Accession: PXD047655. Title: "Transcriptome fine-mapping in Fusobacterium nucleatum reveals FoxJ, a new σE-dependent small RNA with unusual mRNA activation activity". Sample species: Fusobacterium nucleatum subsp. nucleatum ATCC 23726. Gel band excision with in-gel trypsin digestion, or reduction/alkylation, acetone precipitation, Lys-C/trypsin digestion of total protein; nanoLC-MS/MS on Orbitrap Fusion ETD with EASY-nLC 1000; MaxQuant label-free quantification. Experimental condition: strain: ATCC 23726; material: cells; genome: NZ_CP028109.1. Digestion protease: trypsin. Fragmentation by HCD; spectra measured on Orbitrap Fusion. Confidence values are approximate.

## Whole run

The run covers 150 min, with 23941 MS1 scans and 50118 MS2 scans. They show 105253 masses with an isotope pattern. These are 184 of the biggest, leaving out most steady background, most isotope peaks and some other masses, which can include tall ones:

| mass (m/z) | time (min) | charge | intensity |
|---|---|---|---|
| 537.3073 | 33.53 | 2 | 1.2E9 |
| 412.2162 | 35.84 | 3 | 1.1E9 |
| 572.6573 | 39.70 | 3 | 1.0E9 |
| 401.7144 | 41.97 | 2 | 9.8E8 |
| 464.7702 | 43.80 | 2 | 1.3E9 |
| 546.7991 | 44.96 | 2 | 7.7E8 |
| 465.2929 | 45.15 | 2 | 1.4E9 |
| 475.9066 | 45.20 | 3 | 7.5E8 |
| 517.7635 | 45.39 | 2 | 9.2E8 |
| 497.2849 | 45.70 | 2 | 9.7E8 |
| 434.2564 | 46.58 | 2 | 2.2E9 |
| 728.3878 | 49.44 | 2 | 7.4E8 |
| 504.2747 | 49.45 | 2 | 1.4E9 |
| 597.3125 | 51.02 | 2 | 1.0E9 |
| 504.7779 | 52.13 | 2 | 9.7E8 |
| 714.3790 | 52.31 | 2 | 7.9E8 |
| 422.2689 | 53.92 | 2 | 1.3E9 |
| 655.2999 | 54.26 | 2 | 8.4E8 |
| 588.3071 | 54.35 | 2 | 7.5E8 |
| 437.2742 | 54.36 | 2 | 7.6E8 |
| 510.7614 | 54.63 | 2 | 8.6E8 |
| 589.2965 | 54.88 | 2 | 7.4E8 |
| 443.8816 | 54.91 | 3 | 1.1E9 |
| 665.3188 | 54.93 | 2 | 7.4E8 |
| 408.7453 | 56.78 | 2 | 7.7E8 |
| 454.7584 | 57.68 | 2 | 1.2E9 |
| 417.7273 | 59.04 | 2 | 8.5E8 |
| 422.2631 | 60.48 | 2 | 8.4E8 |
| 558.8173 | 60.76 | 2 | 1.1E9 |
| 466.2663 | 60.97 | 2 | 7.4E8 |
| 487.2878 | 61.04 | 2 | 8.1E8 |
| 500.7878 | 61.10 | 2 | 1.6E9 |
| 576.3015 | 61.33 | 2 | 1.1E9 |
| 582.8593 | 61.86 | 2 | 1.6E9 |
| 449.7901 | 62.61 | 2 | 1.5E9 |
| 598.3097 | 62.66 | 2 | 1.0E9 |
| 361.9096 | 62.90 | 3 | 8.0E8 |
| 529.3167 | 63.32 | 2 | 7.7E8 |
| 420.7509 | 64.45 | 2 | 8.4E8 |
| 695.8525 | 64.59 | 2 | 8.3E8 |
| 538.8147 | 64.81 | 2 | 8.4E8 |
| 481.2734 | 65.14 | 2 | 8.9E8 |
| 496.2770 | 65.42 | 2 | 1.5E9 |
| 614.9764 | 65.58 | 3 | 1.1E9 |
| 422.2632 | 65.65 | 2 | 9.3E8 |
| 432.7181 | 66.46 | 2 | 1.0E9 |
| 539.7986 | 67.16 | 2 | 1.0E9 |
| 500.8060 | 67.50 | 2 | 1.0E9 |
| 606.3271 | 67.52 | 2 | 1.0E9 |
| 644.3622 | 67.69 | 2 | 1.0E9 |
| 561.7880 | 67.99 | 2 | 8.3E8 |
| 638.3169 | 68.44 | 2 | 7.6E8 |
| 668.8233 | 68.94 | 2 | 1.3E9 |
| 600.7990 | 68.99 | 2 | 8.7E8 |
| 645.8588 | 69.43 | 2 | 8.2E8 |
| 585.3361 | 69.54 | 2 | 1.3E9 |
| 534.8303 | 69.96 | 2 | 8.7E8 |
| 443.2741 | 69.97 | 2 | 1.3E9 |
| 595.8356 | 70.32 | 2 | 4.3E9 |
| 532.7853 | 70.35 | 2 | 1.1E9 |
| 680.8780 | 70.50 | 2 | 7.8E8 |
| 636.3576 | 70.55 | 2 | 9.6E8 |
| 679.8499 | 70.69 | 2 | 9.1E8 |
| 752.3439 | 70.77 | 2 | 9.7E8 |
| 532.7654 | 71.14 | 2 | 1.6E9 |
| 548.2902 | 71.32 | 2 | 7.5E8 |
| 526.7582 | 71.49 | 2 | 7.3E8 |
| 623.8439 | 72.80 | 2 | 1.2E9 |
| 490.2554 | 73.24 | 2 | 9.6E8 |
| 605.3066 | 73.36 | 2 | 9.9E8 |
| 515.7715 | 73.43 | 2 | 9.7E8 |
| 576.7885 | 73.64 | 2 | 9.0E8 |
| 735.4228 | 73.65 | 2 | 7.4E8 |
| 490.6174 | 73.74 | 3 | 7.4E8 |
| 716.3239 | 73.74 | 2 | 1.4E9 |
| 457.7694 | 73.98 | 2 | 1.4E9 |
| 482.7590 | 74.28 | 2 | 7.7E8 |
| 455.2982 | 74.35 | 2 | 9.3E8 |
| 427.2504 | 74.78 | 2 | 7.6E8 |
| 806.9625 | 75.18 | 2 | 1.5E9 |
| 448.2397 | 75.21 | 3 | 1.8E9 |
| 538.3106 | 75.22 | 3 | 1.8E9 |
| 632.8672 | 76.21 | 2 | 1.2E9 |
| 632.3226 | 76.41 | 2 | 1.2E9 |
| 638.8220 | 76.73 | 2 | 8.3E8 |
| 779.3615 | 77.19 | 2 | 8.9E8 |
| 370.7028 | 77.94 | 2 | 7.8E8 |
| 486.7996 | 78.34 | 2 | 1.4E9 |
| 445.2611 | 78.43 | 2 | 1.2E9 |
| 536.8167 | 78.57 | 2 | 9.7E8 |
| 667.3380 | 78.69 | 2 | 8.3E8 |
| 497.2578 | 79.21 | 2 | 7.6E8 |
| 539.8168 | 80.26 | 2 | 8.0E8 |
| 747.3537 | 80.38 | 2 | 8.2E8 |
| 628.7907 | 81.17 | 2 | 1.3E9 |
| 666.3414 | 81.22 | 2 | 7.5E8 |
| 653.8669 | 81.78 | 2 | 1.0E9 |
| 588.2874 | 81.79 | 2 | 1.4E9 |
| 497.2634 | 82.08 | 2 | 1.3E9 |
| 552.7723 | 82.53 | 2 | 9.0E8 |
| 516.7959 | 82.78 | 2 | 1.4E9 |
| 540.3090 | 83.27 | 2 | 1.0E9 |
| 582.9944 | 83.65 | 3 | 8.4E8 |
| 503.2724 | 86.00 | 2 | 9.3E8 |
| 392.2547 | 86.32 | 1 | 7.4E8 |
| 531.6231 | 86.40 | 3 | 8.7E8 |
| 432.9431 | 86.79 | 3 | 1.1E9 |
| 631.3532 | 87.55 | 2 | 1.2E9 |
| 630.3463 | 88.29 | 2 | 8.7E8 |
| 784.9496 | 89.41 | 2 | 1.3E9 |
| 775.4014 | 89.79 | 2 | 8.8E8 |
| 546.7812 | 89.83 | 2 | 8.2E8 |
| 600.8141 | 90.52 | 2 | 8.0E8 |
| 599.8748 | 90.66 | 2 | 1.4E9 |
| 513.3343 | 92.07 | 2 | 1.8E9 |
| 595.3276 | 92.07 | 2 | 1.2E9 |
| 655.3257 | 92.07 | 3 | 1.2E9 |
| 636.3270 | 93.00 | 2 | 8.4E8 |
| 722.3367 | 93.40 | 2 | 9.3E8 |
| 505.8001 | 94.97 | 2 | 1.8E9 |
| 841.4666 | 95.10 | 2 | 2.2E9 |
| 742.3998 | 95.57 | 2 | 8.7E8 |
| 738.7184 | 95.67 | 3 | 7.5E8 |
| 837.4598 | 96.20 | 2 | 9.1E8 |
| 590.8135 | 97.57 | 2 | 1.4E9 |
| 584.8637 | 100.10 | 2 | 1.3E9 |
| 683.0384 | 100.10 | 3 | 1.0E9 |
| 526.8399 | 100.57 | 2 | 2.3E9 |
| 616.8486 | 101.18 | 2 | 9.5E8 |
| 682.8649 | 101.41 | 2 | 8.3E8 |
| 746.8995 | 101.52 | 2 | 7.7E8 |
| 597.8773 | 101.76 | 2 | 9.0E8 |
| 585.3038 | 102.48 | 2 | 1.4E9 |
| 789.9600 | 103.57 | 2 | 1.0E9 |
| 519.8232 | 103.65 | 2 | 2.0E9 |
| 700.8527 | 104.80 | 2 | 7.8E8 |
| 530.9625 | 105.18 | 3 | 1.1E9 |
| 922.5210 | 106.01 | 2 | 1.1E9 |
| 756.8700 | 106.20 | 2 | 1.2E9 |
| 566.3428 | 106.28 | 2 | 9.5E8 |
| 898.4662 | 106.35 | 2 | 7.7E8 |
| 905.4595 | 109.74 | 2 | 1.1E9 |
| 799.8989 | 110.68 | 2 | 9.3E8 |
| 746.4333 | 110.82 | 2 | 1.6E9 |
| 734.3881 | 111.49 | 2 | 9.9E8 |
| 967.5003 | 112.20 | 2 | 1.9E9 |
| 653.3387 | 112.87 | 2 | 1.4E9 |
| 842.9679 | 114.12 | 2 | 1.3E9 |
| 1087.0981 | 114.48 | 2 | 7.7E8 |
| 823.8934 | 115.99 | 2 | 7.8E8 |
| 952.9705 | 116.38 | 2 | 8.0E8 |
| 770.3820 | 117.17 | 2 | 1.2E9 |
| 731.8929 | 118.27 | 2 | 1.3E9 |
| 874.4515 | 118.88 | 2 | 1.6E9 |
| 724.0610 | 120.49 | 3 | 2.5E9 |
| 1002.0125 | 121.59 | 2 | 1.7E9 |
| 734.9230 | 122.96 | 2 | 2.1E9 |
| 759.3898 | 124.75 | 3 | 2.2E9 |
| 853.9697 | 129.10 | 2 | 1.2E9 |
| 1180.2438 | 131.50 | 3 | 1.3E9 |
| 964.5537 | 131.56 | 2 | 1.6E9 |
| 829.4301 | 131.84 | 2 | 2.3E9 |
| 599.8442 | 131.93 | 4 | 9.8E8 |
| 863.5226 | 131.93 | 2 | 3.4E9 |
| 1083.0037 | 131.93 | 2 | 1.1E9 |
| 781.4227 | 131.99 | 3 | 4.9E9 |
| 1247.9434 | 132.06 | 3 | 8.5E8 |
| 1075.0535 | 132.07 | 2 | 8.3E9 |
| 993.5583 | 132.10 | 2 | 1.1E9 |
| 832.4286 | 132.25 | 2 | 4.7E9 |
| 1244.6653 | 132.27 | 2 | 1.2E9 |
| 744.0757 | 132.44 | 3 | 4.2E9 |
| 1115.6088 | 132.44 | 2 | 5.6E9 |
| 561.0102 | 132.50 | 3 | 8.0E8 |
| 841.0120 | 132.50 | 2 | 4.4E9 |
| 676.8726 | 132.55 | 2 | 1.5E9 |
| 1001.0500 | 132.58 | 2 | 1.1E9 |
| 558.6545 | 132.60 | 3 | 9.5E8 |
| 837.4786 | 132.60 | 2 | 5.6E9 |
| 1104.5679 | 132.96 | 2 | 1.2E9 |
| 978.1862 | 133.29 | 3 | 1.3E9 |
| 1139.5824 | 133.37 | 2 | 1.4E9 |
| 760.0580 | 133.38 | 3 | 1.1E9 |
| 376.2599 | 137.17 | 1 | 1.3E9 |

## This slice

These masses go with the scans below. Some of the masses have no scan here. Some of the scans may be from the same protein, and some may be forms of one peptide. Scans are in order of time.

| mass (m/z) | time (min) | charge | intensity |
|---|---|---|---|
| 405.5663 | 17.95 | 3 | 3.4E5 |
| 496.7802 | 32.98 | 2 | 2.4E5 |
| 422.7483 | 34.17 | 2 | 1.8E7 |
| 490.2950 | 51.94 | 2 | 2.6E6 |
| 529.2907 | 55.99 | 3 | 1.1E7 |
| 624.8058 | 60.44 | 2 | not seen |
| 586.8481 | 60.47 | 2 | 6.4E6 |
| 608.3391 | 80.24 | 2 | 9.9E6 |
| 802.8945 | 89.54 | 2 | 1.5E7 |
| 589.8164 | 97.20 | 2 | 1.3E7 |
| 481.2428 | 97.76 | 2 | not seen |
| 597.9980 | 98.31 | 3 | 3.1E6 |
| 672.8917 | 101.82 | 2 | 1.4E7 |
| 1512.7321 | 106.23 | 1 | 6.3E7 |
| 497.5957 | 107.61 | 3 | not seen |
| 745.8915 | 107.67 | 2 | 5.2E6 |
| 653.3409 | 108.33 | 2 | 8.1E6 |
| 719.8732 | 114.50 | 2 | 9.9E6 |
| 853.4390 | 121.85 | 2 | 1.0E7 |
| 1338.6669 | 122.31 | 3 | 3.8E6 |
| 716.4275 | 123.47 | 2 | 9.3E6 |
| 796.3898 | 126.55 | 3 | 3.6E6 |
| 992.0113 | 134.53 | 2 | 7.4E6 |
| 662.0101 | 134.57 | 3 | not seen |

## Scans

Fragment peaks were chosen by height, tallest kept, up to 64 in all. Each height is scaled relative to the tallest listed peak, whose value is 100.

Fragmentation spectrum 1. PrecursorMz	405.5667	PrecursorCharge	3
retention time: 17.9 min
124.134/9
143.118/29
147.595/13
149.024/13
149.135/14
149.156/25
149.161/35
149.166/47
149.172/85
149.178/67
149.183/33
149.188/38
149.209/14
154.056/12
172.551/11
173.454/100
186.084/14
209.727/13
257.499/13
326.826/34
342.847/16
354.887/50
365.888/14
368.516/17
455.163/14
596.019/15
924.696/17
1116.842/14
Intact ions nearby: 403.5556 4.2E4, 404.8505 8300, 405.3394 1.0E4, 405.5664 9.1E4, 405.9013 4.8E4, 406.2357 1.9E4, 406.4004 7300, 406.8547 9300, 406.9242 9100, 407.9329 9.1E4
Putative peptide: unidentified

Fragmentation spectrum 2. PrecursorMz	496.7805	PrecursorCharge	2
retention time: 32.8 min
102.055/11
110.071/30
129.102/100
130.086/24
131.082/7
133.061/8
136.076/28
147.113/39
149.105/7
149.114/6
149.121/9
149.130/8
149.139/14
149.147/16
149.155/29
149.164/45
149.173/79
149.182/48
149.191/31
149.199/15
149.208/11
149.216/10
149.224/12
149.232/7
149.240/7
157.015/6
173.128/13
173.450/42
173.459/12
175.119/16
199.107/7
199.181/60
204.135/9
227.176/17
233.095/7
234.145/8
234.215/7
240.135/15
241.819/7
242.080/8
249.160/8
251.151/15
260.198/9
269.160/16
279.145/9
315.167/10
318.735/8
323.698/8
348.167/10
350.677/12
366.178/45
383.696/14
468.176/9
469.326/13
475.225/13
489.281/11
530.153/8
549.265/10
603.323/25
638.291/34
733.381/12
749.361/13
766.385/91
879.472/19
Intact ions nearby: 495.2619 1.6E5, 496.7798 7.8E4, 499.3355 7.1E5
Putative peptide: IIYNEGRK (0.90)
Protein: DUF4132 domain-containing protein (HMPREF0397_1478, D5RE43)
Peak labels:
102.055 immonium E
129.102 y_1-H2O
130.086 y_1-NH3
136.076 immonium Y
147.113 y_1
199.181 a_2
227.176 b_2
383.696 y_6(2+)
489.281 y_4
603.323 y_5
749.361 y_6-NH3
766.385 y_6
879.472 y_7

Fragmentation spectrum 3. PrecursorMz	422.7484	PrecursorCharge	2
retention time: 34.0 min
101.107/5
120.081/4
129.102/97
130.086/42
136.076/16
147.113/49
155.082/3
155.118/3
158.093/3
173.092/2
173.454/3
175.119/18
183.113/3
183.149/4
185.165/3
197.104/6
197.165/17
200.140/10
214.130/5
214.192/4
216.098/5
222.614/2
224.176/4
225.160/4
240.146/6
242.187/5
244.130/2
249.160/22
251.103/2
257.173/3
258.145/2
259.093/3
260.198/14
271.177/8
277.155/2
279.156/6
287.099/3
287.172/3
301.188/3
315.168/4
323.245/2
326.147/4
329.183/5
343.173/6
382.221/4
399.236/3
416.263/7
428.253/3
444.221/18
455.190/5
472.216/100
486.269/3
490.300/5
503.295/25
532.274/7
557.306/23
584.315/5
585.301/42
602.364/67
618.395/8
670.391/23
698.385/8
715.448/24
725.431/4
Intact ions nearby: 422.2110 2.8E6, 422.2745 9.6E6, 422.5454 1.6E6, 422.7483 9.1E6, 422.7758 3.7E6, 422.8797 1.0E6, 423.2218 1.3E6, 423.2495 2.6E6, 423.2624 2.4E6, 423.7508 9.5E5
Putative peptide: GREEILK (0.70); else something else (0.30)
Protein: ATP-dependent zinc metalloprotease FtsH (hflB, D5RDE4), if the peptide is right
Peak labels:
101.107 immonium K
129.102 y_1-H2O
130.086 y_1-NH3
147.113 y_1
197.104 b_2-NH3
214.130 b_2
242.187 y_2-H2O
260.198 y_2
326.147 b_3-NH3
343.173 b_3
444.221 a_4
455.190 b_4-NH3
472.216 b_4
557.306 a_5
585.301 b_5
670.391 a_6
698.385 b_6

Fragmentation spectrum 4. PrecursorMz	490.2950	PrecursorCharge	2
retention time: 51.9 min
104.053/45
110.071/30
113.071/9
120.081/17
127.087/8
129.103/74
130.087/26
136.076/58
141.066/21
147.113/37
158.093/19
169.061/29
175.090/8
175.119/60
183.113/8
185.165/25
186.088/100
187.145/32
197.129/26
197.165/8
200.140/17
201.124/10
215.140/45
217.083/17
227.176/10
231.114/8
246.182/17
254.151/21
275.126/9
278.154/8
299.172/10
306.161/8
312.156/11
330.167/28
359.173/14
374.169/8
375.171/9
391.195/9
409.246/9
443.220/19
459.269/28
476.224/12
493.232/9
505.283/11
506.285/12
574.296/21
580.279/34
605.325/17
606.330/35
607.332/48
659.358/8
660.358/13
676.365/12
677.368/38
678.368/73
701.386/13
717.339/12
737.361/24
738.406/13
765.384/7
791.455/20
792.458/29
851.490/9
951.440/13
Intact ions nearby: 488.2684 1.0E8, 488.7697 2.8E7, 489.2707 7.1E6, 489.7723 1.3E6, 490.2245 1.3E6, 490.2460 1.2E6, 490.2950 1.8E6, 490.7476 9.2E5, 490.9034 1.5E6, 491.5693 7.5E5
Putative peptide: KLSELYVK (0.90)
Protein: DUF4132 domain-containing protein (HMPREF0397_1478, D5RE43)
Peak labels:
129.103 y_1-H2O
130.087 y_1-NH3
136.076 immonium Y
147.113 y_1
246.182 y_2
409.246 y_3
738.406 y_6
851.490 y_7
Probable second peptide in the scan: DGMTISFHHHMR [z=3] - y_1 175.119, y_2 306.161, y_3 443.220, y_4 580.279, y_5 717.339, y_7 951.440

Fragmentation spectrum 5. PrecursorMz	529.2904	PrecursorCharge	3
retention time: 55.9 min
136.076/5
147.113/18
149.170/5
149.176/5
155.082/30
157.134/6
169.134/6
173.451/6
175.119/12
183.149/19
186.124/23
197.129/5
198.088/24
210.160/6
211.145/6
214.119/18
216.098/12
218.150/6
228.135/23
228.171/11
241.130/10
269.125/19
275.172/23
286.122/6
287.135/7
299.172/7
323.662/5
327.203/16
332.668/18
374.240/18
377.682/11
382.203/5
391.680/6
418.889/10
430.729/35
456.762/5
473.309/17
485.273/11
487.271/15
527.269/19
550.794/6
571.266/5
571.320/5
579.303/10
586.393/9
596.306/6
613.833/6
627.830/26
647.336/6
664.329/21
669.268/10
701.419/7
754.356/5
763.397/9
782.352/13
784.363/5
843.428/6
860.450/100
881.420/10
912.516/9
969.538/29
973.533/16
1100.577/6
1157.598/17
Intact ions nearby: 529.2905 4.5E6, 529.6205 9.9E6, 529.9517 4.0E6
Putative peptide: AGSAINVLPVHSQHR (0.99)
Protein: DUF4132 domain-containing protein (HMPREF0397_1478, D5RE43)
Peak labels:
175.119 y_1
198.088 b_3-H2O
216.098 b_3
269.125 b_4-H2O
287.135 b_4
299.172 int(AIN)
323.662 y_5-H2O(2+)
327.203 int(INV)
332.668 y_5(2+)
382.203 y_6(2+)
430.729 y_7(2+)
487.271 y_8(2+)
527.269 y_4
596.306 b_7-NH3
664.329 y_5
763.397 y_6
843.428 y_7-NH3
860.450 y_7
973.533 y_8

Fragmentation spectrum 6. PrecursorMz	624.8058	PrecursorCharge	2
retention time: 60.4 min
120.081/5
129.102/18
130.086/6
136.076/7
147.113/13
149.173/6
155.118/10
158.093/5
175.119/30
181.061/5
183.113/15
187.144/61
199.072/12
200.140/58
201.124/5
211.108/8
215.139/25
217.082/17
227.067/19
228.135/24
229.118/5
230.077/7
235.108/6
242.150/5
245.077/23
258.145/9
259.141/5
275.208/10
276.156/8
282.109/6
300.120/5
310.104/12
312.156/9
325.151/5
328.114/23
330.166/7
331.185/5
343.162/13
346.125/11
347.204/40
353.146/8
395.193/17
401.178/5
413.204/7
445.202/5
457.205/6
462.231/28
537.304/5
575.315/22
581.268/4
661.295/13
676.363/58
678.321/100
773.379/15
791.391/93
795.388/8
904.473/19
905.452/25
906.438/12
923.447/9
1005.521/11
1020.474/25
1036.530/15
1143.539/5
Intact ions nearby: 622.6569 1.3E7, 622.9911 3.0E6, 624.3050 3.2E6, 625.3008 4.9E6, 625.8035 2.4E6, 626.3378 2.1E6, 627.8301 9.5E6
Putative peptide: NLDNIPYNER selected as M+1 (0.99)
Protein: DUF4132 domain-containing protein (HMPREF0397_1478, D5RE43)
Peak labels:
136.076 immonium Y
158.093 y_1-NH3
175.119 y_1
200.140 a_2
201.124 int(LD-CO)
211.108 b_2-NH3
228.135 b_2
229.118 int(LD)
230.077 int(DN)
325.151 b_3-H2O
343.162 b_3
401.178 y_3-NH3
457.205 b_4
581.268 y_4
661.295 y_5-NH3
678.321 y_5
905.452 y_7
1020.474 y_8

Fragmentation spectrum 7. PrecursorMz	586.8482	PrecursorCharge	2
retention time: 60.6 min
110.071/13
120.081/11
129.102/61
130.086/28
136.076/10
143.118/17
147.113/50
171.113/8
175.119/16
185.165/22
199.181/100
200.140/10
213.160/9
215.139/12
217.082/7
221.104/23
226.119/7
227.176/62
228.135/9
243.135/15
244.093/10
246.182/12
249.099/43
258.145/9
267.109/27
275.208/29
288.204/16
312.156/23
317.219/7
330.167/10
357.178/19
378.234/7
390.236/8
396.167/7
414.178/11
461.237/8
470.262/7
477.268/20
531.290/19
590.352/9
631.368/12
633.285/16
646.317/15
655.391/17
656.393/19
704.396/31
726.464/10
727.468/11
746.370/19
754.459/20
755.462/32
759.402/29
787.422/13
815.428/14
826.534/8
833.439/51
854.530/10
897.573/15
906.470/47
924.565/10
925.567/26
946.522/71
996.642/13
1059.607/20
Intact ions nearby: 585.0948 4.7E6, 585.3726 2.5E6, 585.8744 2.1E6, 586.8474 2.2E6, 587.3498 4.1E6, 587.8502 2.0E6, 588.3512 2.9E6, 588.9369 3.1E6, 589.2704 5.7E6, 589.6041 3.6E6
Putative peptide: ILIENLSDKK (0.99)
Protein: DUF4132 domain-containing protein (HMPREF0397_1478, D5RE43)
Peak labels:
129.102 y_1-H2O
130.086 y_1-NH3
147.113 y_1
199.181 a_2
227.176 b_2
275.208 y_2
357.178 int(IEN)
390.236 y_3
470.262 int(LIEN)
477.268 y_4
590.352 y_5
704.396 y_6
815.428 y_7-H2O
833.439 y_7
946.522 y_8
1059.607 y_9
Probable second peptide in the scan: EHFLDNELR [z=2] - y_1 175.119, b_2 267.109, y_2 288.204, b_3 414.178, y_4 531.290, y_5 646.317, y_6 759.402, y_7 906.470

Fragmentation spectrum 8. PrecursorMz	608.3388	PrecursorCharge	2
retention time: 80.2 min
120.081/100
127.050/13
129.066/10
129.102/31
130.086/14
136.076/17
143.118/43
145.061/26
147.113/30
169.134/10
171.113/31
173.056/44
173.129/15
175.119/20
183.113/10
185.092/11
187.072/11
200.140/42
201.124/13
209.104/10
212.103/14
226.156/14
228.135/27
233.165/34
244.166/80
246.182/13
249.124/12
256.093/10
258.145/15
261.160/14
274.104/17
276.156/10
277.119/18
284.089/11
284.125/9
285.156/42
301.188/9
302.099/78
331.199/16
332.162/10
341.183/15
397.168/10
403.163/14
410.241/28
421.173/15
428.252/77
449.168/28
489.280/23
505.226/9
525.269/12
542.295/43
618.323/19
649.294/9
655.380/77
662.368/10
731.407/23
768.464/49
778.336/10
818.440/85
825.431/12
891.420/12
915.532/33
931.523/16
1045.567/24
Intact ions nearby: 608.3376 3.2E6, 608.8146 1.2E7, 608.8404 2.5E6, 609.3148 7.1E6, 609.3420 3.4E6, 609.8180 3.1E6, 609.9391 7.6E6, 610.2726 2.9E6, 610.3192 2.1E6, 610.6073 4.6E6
Putative peptide: AVNISLENLSR (0.99)
Protein: DUF4132 domain-containing protein (HMPREF0397_1478, D5RE43)
Peak labels:
143.118 a_2
171.113 b_2
175.119 y_1
285.156 b_3
428.252 int(NISL)
489.280 y_4
618.323 y_5
731.407 y_6
818.440 y_7
931.523 y_8
1045.567 y_9

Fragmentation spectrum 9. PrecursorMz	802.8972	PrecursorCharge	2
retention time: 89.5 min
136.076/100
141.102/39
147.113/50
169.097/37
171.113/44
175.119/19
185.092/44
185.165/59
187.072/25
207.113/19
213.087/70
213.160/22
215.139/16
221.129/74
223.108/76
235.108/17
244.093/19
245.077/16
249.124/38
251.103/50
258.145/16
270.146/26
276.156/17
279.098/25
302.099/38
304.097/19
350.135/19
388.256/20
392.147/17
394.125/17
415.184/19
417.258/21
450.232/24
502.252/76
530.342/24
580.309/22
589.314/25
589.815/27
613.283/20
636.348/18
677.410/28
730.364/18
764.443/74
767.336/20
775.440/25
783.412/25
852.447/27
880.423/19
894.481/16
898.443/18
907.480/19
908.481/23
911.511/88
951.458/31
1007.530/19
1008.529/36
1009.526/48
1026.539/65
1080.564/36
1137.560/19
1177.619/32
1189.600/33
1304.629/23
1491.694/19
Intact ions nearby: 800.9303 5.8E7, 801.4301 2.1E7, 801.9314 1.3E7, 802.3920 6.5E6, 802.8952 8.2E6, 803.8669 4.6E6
Putative peptide: IGEDYDFSFLNRK selected as M+1 (0.90)
Protein: Arginine--tRNA ligase (argS, Q8RG14)
Peak labels:
136.076 immonium Y
147.113 y_1
171.113 b_2
302.099 int(GED)
350.135 int(DFS)
394.125 int(DYD)
415.184 b_4
417.258 y_3
530.342 y_4
677.410 y_5
764.443 y_6
894.481 y_7-NH3
911.511 y_7
1008.529 y_8-H2O
1009.526 y_8-H2O+i
1026.539 y_8
1189.600 y_9
1304.629 y_10

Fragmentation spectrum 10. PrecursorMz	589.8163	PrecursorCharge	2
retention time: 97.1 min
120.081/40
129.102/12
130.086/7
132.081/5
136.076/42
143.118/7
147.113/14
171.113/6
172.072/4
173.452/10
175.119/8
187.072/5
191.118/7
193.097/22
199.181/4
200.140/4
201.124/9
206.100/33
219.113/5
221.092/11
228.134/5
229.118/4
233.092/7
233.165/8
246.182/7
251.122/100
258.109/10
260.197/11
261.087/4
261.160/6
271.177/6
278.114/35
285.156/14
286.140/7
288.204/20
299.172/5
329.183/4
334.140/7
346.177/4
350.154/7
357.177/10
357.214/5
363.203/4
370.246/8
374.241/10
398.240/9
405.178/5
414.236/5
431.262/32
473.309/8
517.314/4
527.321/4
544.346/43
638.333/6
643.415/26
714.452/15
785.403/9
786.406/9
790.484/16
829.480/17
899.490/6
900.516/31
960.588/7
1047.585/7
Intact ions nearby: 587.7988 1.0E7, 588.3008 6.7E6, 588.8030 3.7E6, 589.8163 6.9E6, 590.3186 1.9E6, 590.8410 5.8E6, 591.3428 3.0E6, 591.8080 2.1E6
Putative peptide: MFADAVLGNLK (0.99)
Protein: DUF4132 domain-containing protein (HMPREF0397_1478, D5RE43)
Peak labels:
120.081 immonium F
129.102 y_1-H2O
130.086 y_1-NH3
143.118 int(AV-CO)
147.113 y_1
171.113 int(AV)
172.072 int(GN)
187.072 int(AD)
191.118 int(FA-CO)
200.140 int(NL-CO)
219.113 int(FA)
228.134 int(NL)
251.122 a_2
258.109 int(ADA)
260.197 y_2
285.156 int(LGN)
286.140 int(DAV)
334.140 int(FAD)
350.154 b_3
357.177 int(ADAV)
357.214 y_3-NH3
374.241 y_3
398.240 int(LGNL)
405.178 int(FADA)
414.236 y_4-NH3
431.262 y_4
527.321 y_5-NH3
544.346 y_5
643.415 y_6
714.452 y_7
829.480 y_8
900.516 y_9
1047.585 y_10

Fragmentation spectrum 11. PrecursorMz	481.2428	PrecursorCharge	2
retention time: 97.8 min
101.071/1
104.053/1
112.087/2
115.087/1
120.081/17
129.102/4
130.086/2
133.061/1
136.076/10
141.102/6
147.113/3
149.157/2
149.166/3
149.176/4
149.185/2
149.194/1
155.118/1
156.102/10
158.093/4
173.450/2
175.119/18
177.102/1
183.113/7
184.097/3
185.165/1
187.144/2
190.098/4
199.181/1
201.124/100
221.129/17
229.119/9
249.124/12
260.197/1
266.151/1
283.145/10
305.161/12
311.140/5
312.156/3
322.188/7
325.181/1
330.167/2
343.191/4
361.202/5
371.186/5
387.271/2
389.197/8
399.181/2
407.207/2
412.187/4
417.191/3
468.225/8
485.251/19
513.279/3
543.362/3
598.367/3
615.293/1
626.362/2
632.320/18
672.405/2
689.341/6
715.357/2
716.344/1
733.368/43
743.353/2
Putative peptide: DITFYFR (0.99)
Protein: Shikimate dehydrogenase (NADP(+)) (aroE, D5RE32)
Peak labels:
112.087 immonium R-NH3
120.081 immonium F
136.076 immonium Y
158.093 y_1-NH3
175.119 y_1
201.124 a_2
221.129 int(TF-CO)
229.119 b_2
249.124 int(TF)
283.145 int(FY-CO)
305.161 y_2-NH3
311.140 int(FY)
312.156 b_3-H2O
322.188 y_2
330.167 b_3
412.187 int(TFY)
468.225 y_3-NH3
485.251 y_3
615.293 y_4-NH3
632.320 y_4
715.357 y_5-H2O
716.344 y_5-NH3
733.368 y_5

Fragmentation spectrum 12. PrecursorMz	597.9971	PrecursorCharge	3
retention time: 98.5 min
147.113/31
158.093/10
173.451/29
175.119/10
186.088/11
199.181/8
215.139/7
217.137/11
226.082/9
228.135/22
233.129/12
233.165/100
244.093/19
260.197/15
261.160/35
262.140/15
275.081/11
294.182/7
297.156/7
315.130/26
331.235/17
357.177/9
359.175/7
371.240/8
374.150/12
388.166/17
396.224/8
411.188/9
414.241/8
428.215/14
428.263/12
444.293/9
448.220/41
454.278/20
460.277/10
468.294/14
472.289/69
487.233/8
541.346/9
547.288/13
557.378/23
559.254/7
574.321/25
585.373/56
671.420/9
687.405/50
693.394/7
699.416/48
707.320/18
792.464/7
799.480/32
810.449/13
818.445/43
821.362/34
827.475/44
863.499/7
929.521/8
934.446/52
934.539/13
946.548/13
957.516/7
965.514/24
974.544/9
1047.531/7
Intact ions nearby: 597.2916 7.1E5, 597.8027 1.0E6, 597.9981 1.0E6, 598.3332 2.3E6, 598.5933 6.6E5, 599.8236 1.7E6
Putative peptide: RLTTLNQFMLNEALK (0.99)
Protein: DUF4132 domain-containing protein (HMPREF0397_1478, D5RE43)
Peak labels:
147.113 y_1
215.139 int(LT)
226.082 int(NE-H2O)
228.135 b_4-NH3(2+)
244.093 int(NE)
260.197 y_2
315.130 int(NEA)
331.235 y_3
357.177 int(LNE)
359.175 int(MLN)
371.240 b_3
414.241 b_7(2+)
428.215 int(LNEA)
444.293 a_4
454.278 b_4-H2O
460.277 y_4
472.289 b_4
547.288 y_9(2+)
557.378 a_5
574.321 y_5
585.373 b_5
671.420 a_6
687.405 y_6
699.416 b_6
799.480 a_7
810.449 b_7-NH3
818.445 y_7
827.475 b_7
946.548 a_8
957.516 b_8-NH3
965.514 y_8
974.544 b_8
Probable second peptide in the scan: FLLNC(cam)VWDK [z=2] - b_2 261.160, y_2 262.140, y_3 448.220, y_5 707.320, y_6 821.362, y_7 934.446, y_8 1047.531

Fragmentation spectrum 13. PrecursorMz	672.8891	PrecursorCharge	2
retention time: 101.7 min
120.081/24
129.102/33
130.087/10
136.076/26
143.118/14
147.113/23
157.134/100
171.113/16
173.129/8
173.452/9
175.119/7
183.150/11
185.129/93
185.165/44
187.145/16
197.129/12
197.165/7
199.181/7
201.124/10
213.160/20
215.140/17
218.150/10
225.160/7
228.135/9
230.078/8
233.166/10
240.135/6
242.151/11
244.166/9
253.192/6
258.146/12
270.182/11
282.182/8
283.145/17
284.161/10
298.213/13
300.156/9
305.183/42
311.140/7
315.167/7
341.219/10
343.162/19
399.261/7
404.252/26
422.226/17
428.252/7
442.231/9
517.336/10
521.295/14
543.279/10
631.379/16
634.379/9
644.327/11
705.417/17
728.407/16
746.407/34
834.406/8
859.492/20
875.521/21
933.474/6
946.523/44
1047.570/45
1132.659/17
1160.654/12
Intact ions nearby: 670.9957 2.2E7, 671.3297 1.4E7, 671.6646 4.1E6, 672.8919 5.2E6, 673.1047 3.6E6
Putative peptide: ALLTSIDNLVSAK (0.99)
Protein: DUF4132 domain-containing protein (HMPREF0397_1478, D5RE43)
Peak labels:
129.102 y_1-H2O
130.087 y_1-NH3
147.113 y_1
157.134 a_2
185.129 b_2
185.165 int(LV-CO)
187.145 int(LT-CO)
197.129 int(LT-H2O)
201.124 y_2-NH3
213.160 int(LV)
215.140 int(LT)
218.150 y_2
228.135 int(NL)
230.078 int(DN)
240.135 int(VSA-H2O)
258.146 int(VSA)
298.213 b_3
305.183 y_3
343.162 int(IDN)
399.261 b_4
404.252 y_4
442.231 int(DNLV)
517.336 y_5
631.379 y_6
746.407 y_7
859.492 y_8
946.523 y_9
1047.570 y_10
1160.654 y_11
Probable second peptide in the scan: GLVAAVEAADAMVK [z=2] - b_2 171.113, b_3 270.182, b_4 341.219, y_8 834.406, y_9 933.474

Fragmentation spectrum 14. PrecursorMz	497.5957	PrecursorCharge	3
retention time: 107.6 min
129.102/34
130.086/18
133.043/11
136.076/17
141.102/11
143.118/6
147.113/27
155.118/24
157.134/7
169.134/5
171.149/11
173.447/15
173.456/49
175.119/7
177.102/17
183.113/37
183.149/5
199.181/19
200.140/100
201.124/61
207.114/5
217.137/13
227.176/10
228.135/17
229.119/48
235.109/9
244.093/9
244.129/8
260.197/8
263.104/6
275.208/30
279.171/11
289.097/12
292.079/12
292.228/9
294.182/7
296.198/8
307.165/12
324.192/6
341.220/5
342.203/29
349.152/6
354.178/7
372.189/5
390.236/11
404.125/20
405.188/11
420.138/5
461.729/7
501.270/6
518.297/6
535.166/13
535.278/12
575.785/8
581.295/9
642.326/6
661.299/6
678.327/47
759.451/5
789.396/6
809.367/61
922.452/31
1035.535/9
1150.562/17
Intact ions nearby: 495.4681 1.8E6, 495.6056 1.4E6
Putative peptide: NLIDLLMC(cam)QDKK (0.99)
Protein: DUF4132 domain-containing protein (HMPREF0397_1478, D5RE43)
Peak labels:
129.102 y_1-H2O
130.086 y_1-NH3
133.043 immonium C(cam)
147.113 y_1
200.140 a_2
228.135 b_2
275.208 y_2
324.192 b_3-NH3
341.220 b_3
342.203 int(LID)
372.189 int(QDK)
390.236 y_3
404.125 int(C(cam)QD)
405.188 y_6(2+)
420.138 int(MC(cam)Q)
461.729 y_7(2+)
501.270 y_4-NH3
518.297 y_4
535.166 int(MC(cam)QD)
575.785 y_9(2+)
661.299 y_5-NH3
678.327 y_5
809.367 y_6
922.452 y_7
1035.535 y_8
1150.562 y_9

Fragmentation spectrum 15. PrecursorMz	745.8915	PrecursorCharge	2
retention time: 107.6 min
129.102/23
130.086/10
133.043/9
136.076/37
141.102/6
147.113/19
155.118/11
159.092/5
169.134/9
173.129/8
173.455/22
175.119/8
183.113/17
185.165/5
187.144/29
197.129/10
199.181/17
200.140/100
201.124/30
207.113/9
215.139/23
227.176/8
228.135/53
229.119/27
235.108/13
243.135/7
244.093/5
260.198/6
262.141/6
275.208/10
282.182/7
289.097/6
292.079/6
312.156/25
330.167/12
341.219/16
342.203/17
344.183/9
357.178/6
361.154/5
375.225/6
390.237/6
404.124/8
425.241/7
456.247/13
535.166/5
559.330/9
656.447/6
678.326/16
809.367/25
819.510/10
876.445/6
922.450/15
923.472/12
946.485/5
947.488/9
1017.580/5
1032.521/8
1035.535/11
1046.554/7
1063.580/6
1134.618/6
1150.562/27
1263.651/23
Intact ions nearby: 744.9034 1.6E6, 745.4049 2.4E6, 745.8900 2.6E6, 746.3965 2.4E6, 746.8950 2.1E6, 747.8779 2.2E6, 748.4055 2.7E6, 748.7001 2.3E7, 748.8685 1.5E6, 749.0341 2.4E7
Same neutral mass as scan 14, at another charge and at about the same time. Recurring here: that scan's y_1, y_2, y_3, y_5, y_6, y_7, y_8 and y_9.
Putative peptide: NLIDLLMC(cam)QDKK (0.99)
Protein: DUF4132 domain-containing protein (HMPREF0397_1478, D5RE43)
Peak labels:
129.102 y_1-H2O
130.086 y_1-NH3
133.043 immonium C(cam)
147.113 y_1
200.140 a_2
228.135 b_2
275.208 y_2
341.219 b_3
342.203 int(LID)
390.237 y_3
404.124 int(C(cam)QD)
456.247 b_4
535.166 int(MC(cam)QD)
678.326 y_5
809.367 y_6
922.450 y_7
1035.535 y_8
1150.562 y_9
1263.651 y_10

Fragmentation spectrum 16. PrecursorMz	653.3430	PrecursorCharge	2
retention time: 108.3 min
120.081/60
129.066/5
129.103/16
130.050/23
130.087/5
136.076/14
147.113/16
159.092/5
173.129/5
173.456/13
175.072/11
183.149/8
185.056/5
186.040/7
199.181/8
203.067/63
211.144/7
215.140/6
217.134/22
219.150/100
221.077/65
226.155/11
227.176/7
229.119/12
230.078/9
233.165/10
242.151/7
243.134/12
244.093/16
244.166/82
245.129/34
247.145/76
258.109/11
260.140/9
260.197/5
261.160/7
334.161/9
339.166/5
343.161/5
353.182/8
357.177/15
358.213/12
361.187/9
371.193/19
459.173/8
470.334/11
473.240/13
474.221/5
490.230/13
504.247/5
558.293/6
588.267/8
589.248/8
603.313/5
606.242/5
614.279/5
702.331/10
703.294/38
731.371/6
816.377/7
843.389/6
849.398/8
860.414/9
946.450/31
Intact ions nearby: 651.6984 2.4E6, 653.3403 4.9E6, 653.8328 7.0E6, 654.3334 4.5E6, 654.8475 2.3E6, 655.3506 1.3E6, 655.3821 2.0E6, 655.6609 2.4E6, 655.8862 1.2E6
Putative peptide: VFLPFIDDDPK (0.99)
Protein: DUF4132 domain-containing protein (HMPREF0397_1478, D5RE43)
Peak labels:
120.081 immonium F
129.103 y_1-H2O
130.087 y_1-NH3
147.113 y_1
219.150 a_2
226.155 y_2-H2O
244.166 y_2
247.145 b_2
358.213 int(FLP)
459.173 int(IDDD)
473.240 int(PFID)
474.221 y_4
588.267 int(PFIDD)
589.248 y_5
702.331 y_6
703.294 int(PFIDDD)
849.398 y_7
946.450 y_8

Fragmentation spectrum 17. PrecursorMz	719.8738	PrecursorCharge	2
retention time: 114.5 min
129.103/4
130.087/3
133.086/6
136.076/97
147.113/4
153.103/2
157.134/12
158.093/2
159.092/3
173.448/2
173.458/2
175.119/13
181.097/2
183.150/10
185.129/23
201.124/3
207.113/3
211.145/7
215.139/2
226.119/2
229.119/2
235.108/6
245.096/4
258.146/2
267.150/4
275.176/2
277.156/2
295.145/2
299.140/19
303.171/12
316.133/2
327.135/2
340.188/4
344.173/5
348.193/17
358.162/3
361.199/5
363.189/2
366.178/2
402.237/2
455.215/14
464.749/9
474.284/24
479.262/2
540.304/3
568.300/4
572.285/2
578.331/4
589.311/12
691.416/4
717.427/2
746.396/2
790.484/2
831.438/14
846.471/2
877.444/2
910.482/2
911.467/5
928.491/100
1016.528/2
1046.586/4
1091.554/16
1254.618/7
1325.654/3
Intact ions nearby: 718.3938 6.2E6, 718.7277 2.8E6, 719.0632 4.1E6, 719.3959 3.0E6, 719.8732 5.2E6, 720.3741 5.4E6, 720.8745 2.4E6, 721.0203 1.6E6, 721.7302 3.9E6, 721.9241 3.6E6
Putative peptide: LAYYPLEDIWR (0.99)
Protein: DUF4132 domain-containing protein (HMPREF0397_1478, D5RE43)
Peak labels:
136.076 immonium Y
157.134 a_2
158.093 y_1-NH3
159.092 immonium W
175.119 y_1
183.150 int(PL-CO)
185.129 b_2
201.124 int(DI-CO)
207.113 int(AY-CO)
211.145 int(PL)
229.119 int(DI)
235.108 int(AY)
299.140 int(YY-CO)
327.135 int(YY)
340.188 int(PLE)
344.173 y_2-NH3
348.193 b_3
358.162 int(LED)
361.199 y_2
455.215 int(PLED)
464.749 y_7(2+)
474.284 y_3
568.300 int(PLEDI)
572.285 y_4-NH3
589.311 y_4
831.438 y_6
910.482 y_7-H2O
911.467 y_7-NH3
928.491 y_7
1091.554 y_8
1254.618 y_9
1325.654 y_10

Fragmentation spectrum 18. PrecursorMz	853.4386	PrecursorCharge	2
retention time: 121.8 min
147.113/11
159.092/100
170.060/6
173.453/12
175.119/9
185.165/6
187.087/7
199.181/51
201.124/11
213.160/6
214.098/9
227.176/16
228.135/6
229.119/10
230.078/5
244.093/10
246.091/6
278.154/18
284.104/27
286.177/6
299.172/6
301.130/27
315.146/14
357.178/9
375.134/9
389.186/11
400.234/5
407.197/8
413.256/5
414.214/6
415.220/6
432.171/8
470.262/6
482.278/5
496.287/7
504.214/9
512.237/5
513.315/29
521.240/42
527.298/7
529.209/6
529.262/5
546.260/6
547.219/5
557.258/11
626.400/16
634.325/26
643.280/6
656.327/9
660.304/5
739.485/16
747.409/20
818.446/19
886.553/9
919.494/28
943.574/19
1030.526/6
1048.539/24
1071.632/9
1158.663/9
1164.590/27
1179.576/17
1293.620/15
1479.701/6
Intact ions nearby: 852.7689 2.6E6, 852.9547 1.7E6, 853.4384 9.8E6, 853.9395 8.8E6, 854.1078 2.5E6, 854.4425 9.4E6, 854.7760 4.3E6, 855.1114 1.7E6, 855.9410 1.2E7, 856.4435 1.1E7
Putative peptide: LIWNMETALINEMK (0.99)
Protein: DUF4132 domain-containing protein (HMPREF0397_1478, D5RE43)
Peak labels:
147.113 y_1
159.092 immonium W
199.181 a_2
227.176 b_2
228.135 int(IN)
244.093 int(NE)
246.091 int(NM)
278.154 y_2
286.177 int(TAL)
301.130 int(WN)
357.178 int(INE)
375.134 int(NME)
389.186 y_3-H2O
407.197 y_3
413.256 b_3
414.214 int(IWN)
415.220 int(ETAL)
432.171 int(WNM)
470.262 int(LINE)
504.214 y_4-NH3
521.240 y_4
527.298 b_4
634.325 y_5
747.409 y_6
818.446 y_7
919.494 y_8
1030.526 y_9-H2O
1048.539 y_9
1179.576 y_10
1293.620 y_11
1479.701 y_12
Probable second peptide in the scan: AGEADLVIAGGTESMSGAGFILPGAIR [z=3] - y_1 175.119, y_5 513.315, b_6 557.258, y_6 626.400, b_7 656.327, y_7 739.485, y_8 886.553, y_9 943.574, y_11 1071.632, y_12 1158.663

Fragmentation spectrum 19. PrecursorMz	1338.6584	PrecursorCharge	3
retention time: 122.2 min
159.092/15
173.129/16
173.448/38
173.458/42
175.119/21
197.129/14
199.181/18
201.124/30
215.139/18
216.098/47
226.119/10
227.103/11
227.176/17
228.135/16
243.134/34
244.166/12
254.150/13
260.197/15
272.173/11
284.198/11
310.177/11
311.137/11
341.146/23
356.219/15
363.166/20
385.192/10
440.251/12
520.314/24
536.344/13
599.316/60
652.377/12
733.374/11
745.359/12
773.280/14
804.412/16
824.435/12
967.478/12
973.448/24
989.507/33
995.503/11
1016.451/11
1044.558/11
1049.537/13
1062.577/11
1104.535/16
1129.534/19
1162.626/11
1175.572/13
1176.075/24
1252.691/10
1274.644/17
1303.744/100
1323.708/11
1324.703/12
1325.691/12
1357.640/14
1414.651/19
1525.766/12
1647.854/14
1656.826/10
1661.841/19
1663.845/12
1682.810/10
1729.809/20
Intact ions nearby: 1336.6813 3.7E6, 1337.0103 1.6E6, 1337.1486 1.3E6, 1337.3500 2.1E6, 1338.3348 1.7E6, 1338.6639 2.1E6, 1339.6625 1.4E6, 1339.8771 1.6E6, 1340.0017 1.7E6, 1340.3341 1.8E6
Putative peptide: IEFPEN(deam)MEGDIIINTTPVGMYPNIHDNLVNEEILK selected as M+1 (0.25); else IEFPENMEGDIIIN(deam)TTPVGMYPNIHDNLVNEEILK selected as M+1 (0.20); else IEFPENMEGDIIINTTPVGMYPNIHDNLVNEEILK selected as M+2 (0.05); else something else (0.50)
The extra dalton could be deamidation or an isotope peak.
Protein: Shikimate dehydrogenase (NADP(+)) (aroE, D5RE32), if the peptide is right
Peak labels for the first candidate:
215.139 a_2
243.134 b_2
260.197 y_2
824.435 y_14(2+)
1049.537 y_18(2+)
1323.708 y_11
1324.703 y_11+i
1647.854 y_14
1682.810 b_30-H2O(2+)

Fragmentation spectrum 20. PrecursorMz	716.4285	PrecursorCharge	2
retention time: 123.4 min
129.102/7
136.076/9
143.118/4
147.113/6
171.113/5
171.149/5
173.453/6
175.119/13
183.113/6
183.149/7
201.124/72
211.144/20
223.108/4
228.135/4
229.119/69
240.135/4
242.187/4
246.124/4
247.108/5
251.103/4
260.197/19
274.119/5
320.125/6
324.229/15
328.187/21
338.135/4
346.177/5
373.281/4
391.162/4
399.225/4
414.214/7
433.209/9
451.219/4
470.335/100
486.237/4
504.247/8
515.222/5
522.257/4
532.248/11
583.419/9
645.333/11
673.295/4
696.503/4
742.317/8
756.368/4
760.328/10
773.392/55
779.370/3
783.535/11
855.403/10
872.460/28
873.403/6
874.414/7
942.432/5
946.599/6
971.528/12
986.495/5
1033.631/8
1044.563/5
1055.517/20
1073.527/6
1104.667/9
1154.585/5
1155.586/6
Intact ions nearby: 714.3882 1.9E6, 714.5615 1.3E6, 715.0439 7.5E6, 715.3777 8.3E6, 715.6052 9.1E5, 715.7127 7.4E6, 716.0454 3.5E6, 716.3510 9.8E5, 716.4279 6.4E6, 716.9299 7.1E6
Putative peptide: DLVASYSLIPLLK (0.99)
Protein: DUF4132 domain-containing protein (HMPREF0397_1478, D5RE43)
Peak labels:
129.102 y_1-H2O
136.076 immonium Y
143.118 int(VA-CO)
147.113 y_1
171.113 int(VA)
183.149 int(IP-CO)
201.124 a_2
211.144 int(IP)
223.108 int(SY-CO)
229.119 b_2
242.187 y_2-H2O
251.103 int(SY)
260.197 y_2
320.125 int(SYS-H2O)
324.229 int(LIP)
328.187 b_3
338.135 int(SYS)
373.281 y_3
399.225 b_4
451.219 int(SYSL)
470.335 y_4
583.419 y_5
696.503 y_6
783.535 y_7
946.599 y_8
1033.631 y_9
1104.667 y_10
Probable second peptide in the scan: LYHGSDSLLSVVVGAINNER [z=3] - y_1 175.119, b_3 414.214, y_4 532.248, y_5 645.333, b_6 673.295, b_7 760.328, y_7 773.392, y_8 872.460, y_9 971.528, b_9 986.495, b_10 1073.527

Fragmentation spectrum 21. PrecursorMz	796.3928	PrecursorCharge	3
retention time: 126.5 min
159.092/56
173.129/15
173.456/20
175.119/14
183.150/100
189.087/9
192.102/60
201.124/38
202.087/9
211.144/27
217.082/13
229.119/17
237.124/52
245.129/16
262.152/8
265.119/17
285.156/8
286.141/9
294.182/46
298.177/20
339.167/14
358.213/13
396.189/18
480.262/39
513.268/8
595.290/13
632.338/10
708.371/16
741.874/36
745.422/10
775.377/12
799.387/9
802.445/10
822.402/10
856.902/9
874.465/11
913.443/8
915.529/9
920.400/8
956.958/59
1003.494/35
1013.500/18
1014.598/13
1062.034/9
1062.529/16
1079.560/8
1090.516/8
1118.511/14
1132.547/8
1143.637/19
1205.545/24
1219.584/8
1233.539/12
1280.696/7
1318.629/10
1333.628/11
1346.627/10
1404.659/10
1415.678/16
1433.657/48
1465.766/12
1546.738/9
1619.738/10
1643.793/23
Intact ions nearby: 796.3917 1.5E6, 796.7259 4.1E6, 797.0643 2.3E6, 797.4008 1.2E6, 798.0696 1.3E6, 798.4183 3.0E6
Putative peptide: YTPISIDDLRDGAFDIDWFK (0.99)
Protein: DUF4132 domain-containing protein (HMPREF0397_1478, D5RE43)
Peak labels:
159.092 immonium W
237.124 a_2
265.119 b_2
294.182 y_2
298.177 int(PIS)
480.262 y_3
595.290 y_4
708.371 y_5
741.874 y_12(2+)
799.387 y_13(2+)
856.902 y_14(2+)
913.443 y_15(2+)
956.958 y_16(2+)
1013.500 y_17(2+)
1062.034 y_18(2+)
1062.529 y_18(2+)+i

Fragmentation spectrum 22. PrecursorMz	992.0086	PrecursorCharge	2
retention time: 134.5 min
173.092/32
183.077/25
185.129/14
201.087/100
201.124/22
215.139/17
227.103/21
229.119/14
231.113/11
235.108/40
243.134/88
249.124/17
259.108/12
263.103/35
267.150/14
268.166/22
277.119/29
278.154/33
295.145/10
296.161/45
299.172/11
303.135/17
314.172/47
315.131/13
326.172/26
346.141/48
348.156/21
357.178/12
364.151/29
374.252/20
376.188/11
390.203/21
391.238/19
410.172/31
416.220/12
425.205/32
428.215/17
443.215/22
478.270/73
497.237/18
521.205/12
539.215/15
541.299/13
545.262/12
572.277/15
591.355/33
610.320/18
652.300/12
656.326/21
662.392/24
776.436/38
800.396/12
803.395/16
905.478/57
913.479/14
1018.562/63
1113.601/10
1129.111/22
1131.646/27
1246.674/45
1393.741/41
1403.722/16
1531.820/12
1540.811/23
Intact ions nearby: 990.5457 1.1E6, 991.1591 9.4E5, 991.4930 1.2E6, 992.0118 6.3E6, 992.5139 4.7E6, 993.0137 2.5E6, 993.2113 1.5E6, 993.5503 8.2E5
Putative peptide: EALEFFDILENALSLMK (0.50); else EALEFFDILENAISLMK (0.50)
The I/L forms fit the peaks equally well.
Protein: DUF4132 domain-containing protein (HMPREF0397_1478, D5RE43)
Peak labels for the first candidate:
173.092 a_2
183.077 b_2-H2O
185.129 int(AL)
201.087 b_2
201.124 int(LS)
215.139 int(LE-CO)
229.119 int(DI)
235.108 int(FD-CO)
243.134 int(LE)
249.124 int(EF-CO)
259.108 int(EF-H2O)
263.103 int(FD)
267.150 int(FF-CO)
277.119 int(EF)
278.154 y_2
295.145 int(FF)
296.161 b_3-H2O
299.172 int(NAL)
314.172 b_3
315.131 int(ENA)
357.178 int(LEN)
376.188 int(FDI)
390.203 int(LEF)
391.238 y_3
410.172 int(FFD)
425.205 b_4-H2O
428.215 int(LENA)
443.215 b_4
478.270 y_4
539.215 int(EFFD)
572.277 b_5-H2O
591.355 y_5
662.392 y_6
776.436 y_7
905.478 y_8
1018.562 y_9
1131.646 y_10
1246.674 y_11
1393.741 y_12
1540.811 y_13

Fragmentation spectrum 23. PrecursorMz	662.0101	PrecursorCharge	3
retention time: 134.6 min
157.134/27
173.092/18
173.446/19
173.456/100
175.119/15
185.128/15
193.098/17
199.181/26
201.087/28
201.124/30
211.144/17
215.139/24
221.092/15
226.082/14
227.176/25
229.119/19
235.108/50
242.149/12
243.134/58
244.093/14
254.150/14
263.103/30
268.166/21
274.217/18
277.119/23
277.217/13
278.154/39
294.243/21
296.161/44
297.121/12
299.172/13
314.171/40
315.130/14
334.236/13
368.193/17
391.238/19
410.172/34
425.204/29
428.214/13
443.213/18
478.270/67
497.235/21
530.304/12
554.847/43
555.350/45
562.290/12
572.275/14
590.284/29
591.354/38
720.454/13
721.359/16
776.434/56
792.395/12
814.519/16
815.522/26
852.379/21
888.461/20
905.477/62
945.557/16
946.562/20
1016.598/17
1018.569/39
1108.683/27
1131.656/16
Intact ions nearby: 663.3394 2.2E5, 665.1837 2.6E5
Putative peptide: EALEFFDILENALSLMK selected as M+1 (0.85); else EALEFFDILENAISLMK selected as M+1 (0.15)
The I/L forms fit the peaks equally well.
Protein: DUF4132 domain-containing protein (HMPREF0397_1478, D5RE43)
Peak labels for the first candidate:
173.092 a_2
201.087 b_2
278.154 y_2
296.161 b_3-H2O
297.121 int(ENA-H2O)
299.172 int(NAL)
314.171 b_3
315.130 int(ENA)
391.238 y_3
410.172 int(FFD)
425.204 b_4-H2O
428.214 int(LENA)
443.213 b_4
478.270 y_4
562.290 a_5
572.275 b_5-H2O
590.284 b_5
591.354 y_5
776.434 y_7
852.379 b_7
905.477 y_8
1018.569 y_9
1131.656 y_10

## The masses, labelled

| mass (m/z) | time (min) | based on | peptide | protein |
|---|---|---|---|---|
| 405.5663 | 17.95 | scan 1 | unassigned | - |
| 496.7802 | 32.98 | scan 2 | IIYNEGRK | DUF4132 domain-containing protein (D5RE43) |
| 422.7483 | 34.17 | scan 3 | GREEILK (uncertain) | hflB, if the peptide is right |
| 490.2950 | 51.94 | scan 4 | KLSELYVK | DUF4132 domain-containing protein (D5RE43) |
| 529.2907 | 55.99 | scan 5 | AGSAINVLPVHSQHR | DUF4132 domain-containing protein (D5RE43) |
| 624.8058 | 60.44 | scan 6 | NLDNIPYNER selected as M+1 | DUF4132 domain-containing protein (D5RE43) |
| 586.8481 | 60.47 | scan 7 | ILIENLSDKK | DUF4132 domain-containing protein (D5RE43) |
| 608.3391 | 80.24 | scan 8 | AVNISLENLSR | DUF4132 domain-containing protein (D5RE43) |
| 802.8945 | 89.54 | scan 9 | IGEDYDFSFLNRK selected as M+1 | argS |
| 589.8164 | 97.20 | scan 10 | MFADAVLGNLK | DUF4132 domain-containing protein (D5RE43) |
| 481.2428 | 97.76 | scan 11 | DITFYFR | aroE |
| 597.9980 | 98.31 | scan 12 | RLTTLNQFMLNEALK | DUF4132 domain-containing protein (D5RE43) |
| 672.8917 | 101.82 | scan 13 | ALLTSIDNLVSAK | DUF4132 domain-containing protein (D5RE43) |
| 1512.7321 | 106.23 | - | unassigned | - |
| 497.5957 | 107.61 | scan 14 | NLIDLLMC(cam)QDKK | DUF4132 domain-containing protein (D5RE43) |
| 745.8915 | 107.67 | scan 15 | NLIDLLMC(cam)QDKK | DUF4132 domain-containing protein (D5RE43) |
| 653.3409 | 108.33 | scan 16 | VFLPFIDDDPK | DUF4132 domain-containing protein (D5RE43) |
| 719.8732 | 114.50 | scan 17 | LAYYPLEDIWR | DUF4132 domain-containing protein (D5RE43) |
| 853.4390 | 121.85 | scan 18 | LIWNMETALINEMK | DUF4132 domain-containing protein (D5RE43) |
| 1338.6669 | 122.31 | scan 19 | IEFPEN(deam)MEGDIIINTTPVGMYPNIHDNLVNEEILK selected as M+1 (only a guess) | aroE, if the peptide is right |
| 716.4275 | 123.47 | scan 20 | DLVASYSLIPLLK | DUF4132 domain-containing protein (D5RE43) |
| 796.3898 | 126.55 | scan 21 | YTPISIDDLRDGAFDIDWFK | DUF4132 domain-containing protein (D5RE43) |
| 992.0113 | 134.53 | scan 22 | EALEFFDILENALSLMK (I or L uncertain) | DUF4132 domain-containing protein (D5RE43) |
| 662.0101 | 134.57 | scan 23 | EALEFFDILENALSLMK selected as M+1 | DUF4132 domain-containing protein (D5RE43) |

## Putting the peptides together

- Scans 2, 4, 5, 6, 7, 8, 10, 12, 13, 14, 15, 16, 17, 18, 20, 21, 22 and 23: 16 peptides of DUF4132 domain-containing protein (HMPREF0397_1478, D5RE43). These scans cover residues 417-433, 553-577, 621-630, 697-704, 730-739, 742-752, 1004-1026, 1170-1189, 1221-1231, 1246-1258, 1292-1302, 1312-1325, 1666-1680 and 1683-1693 of its 1720 residues.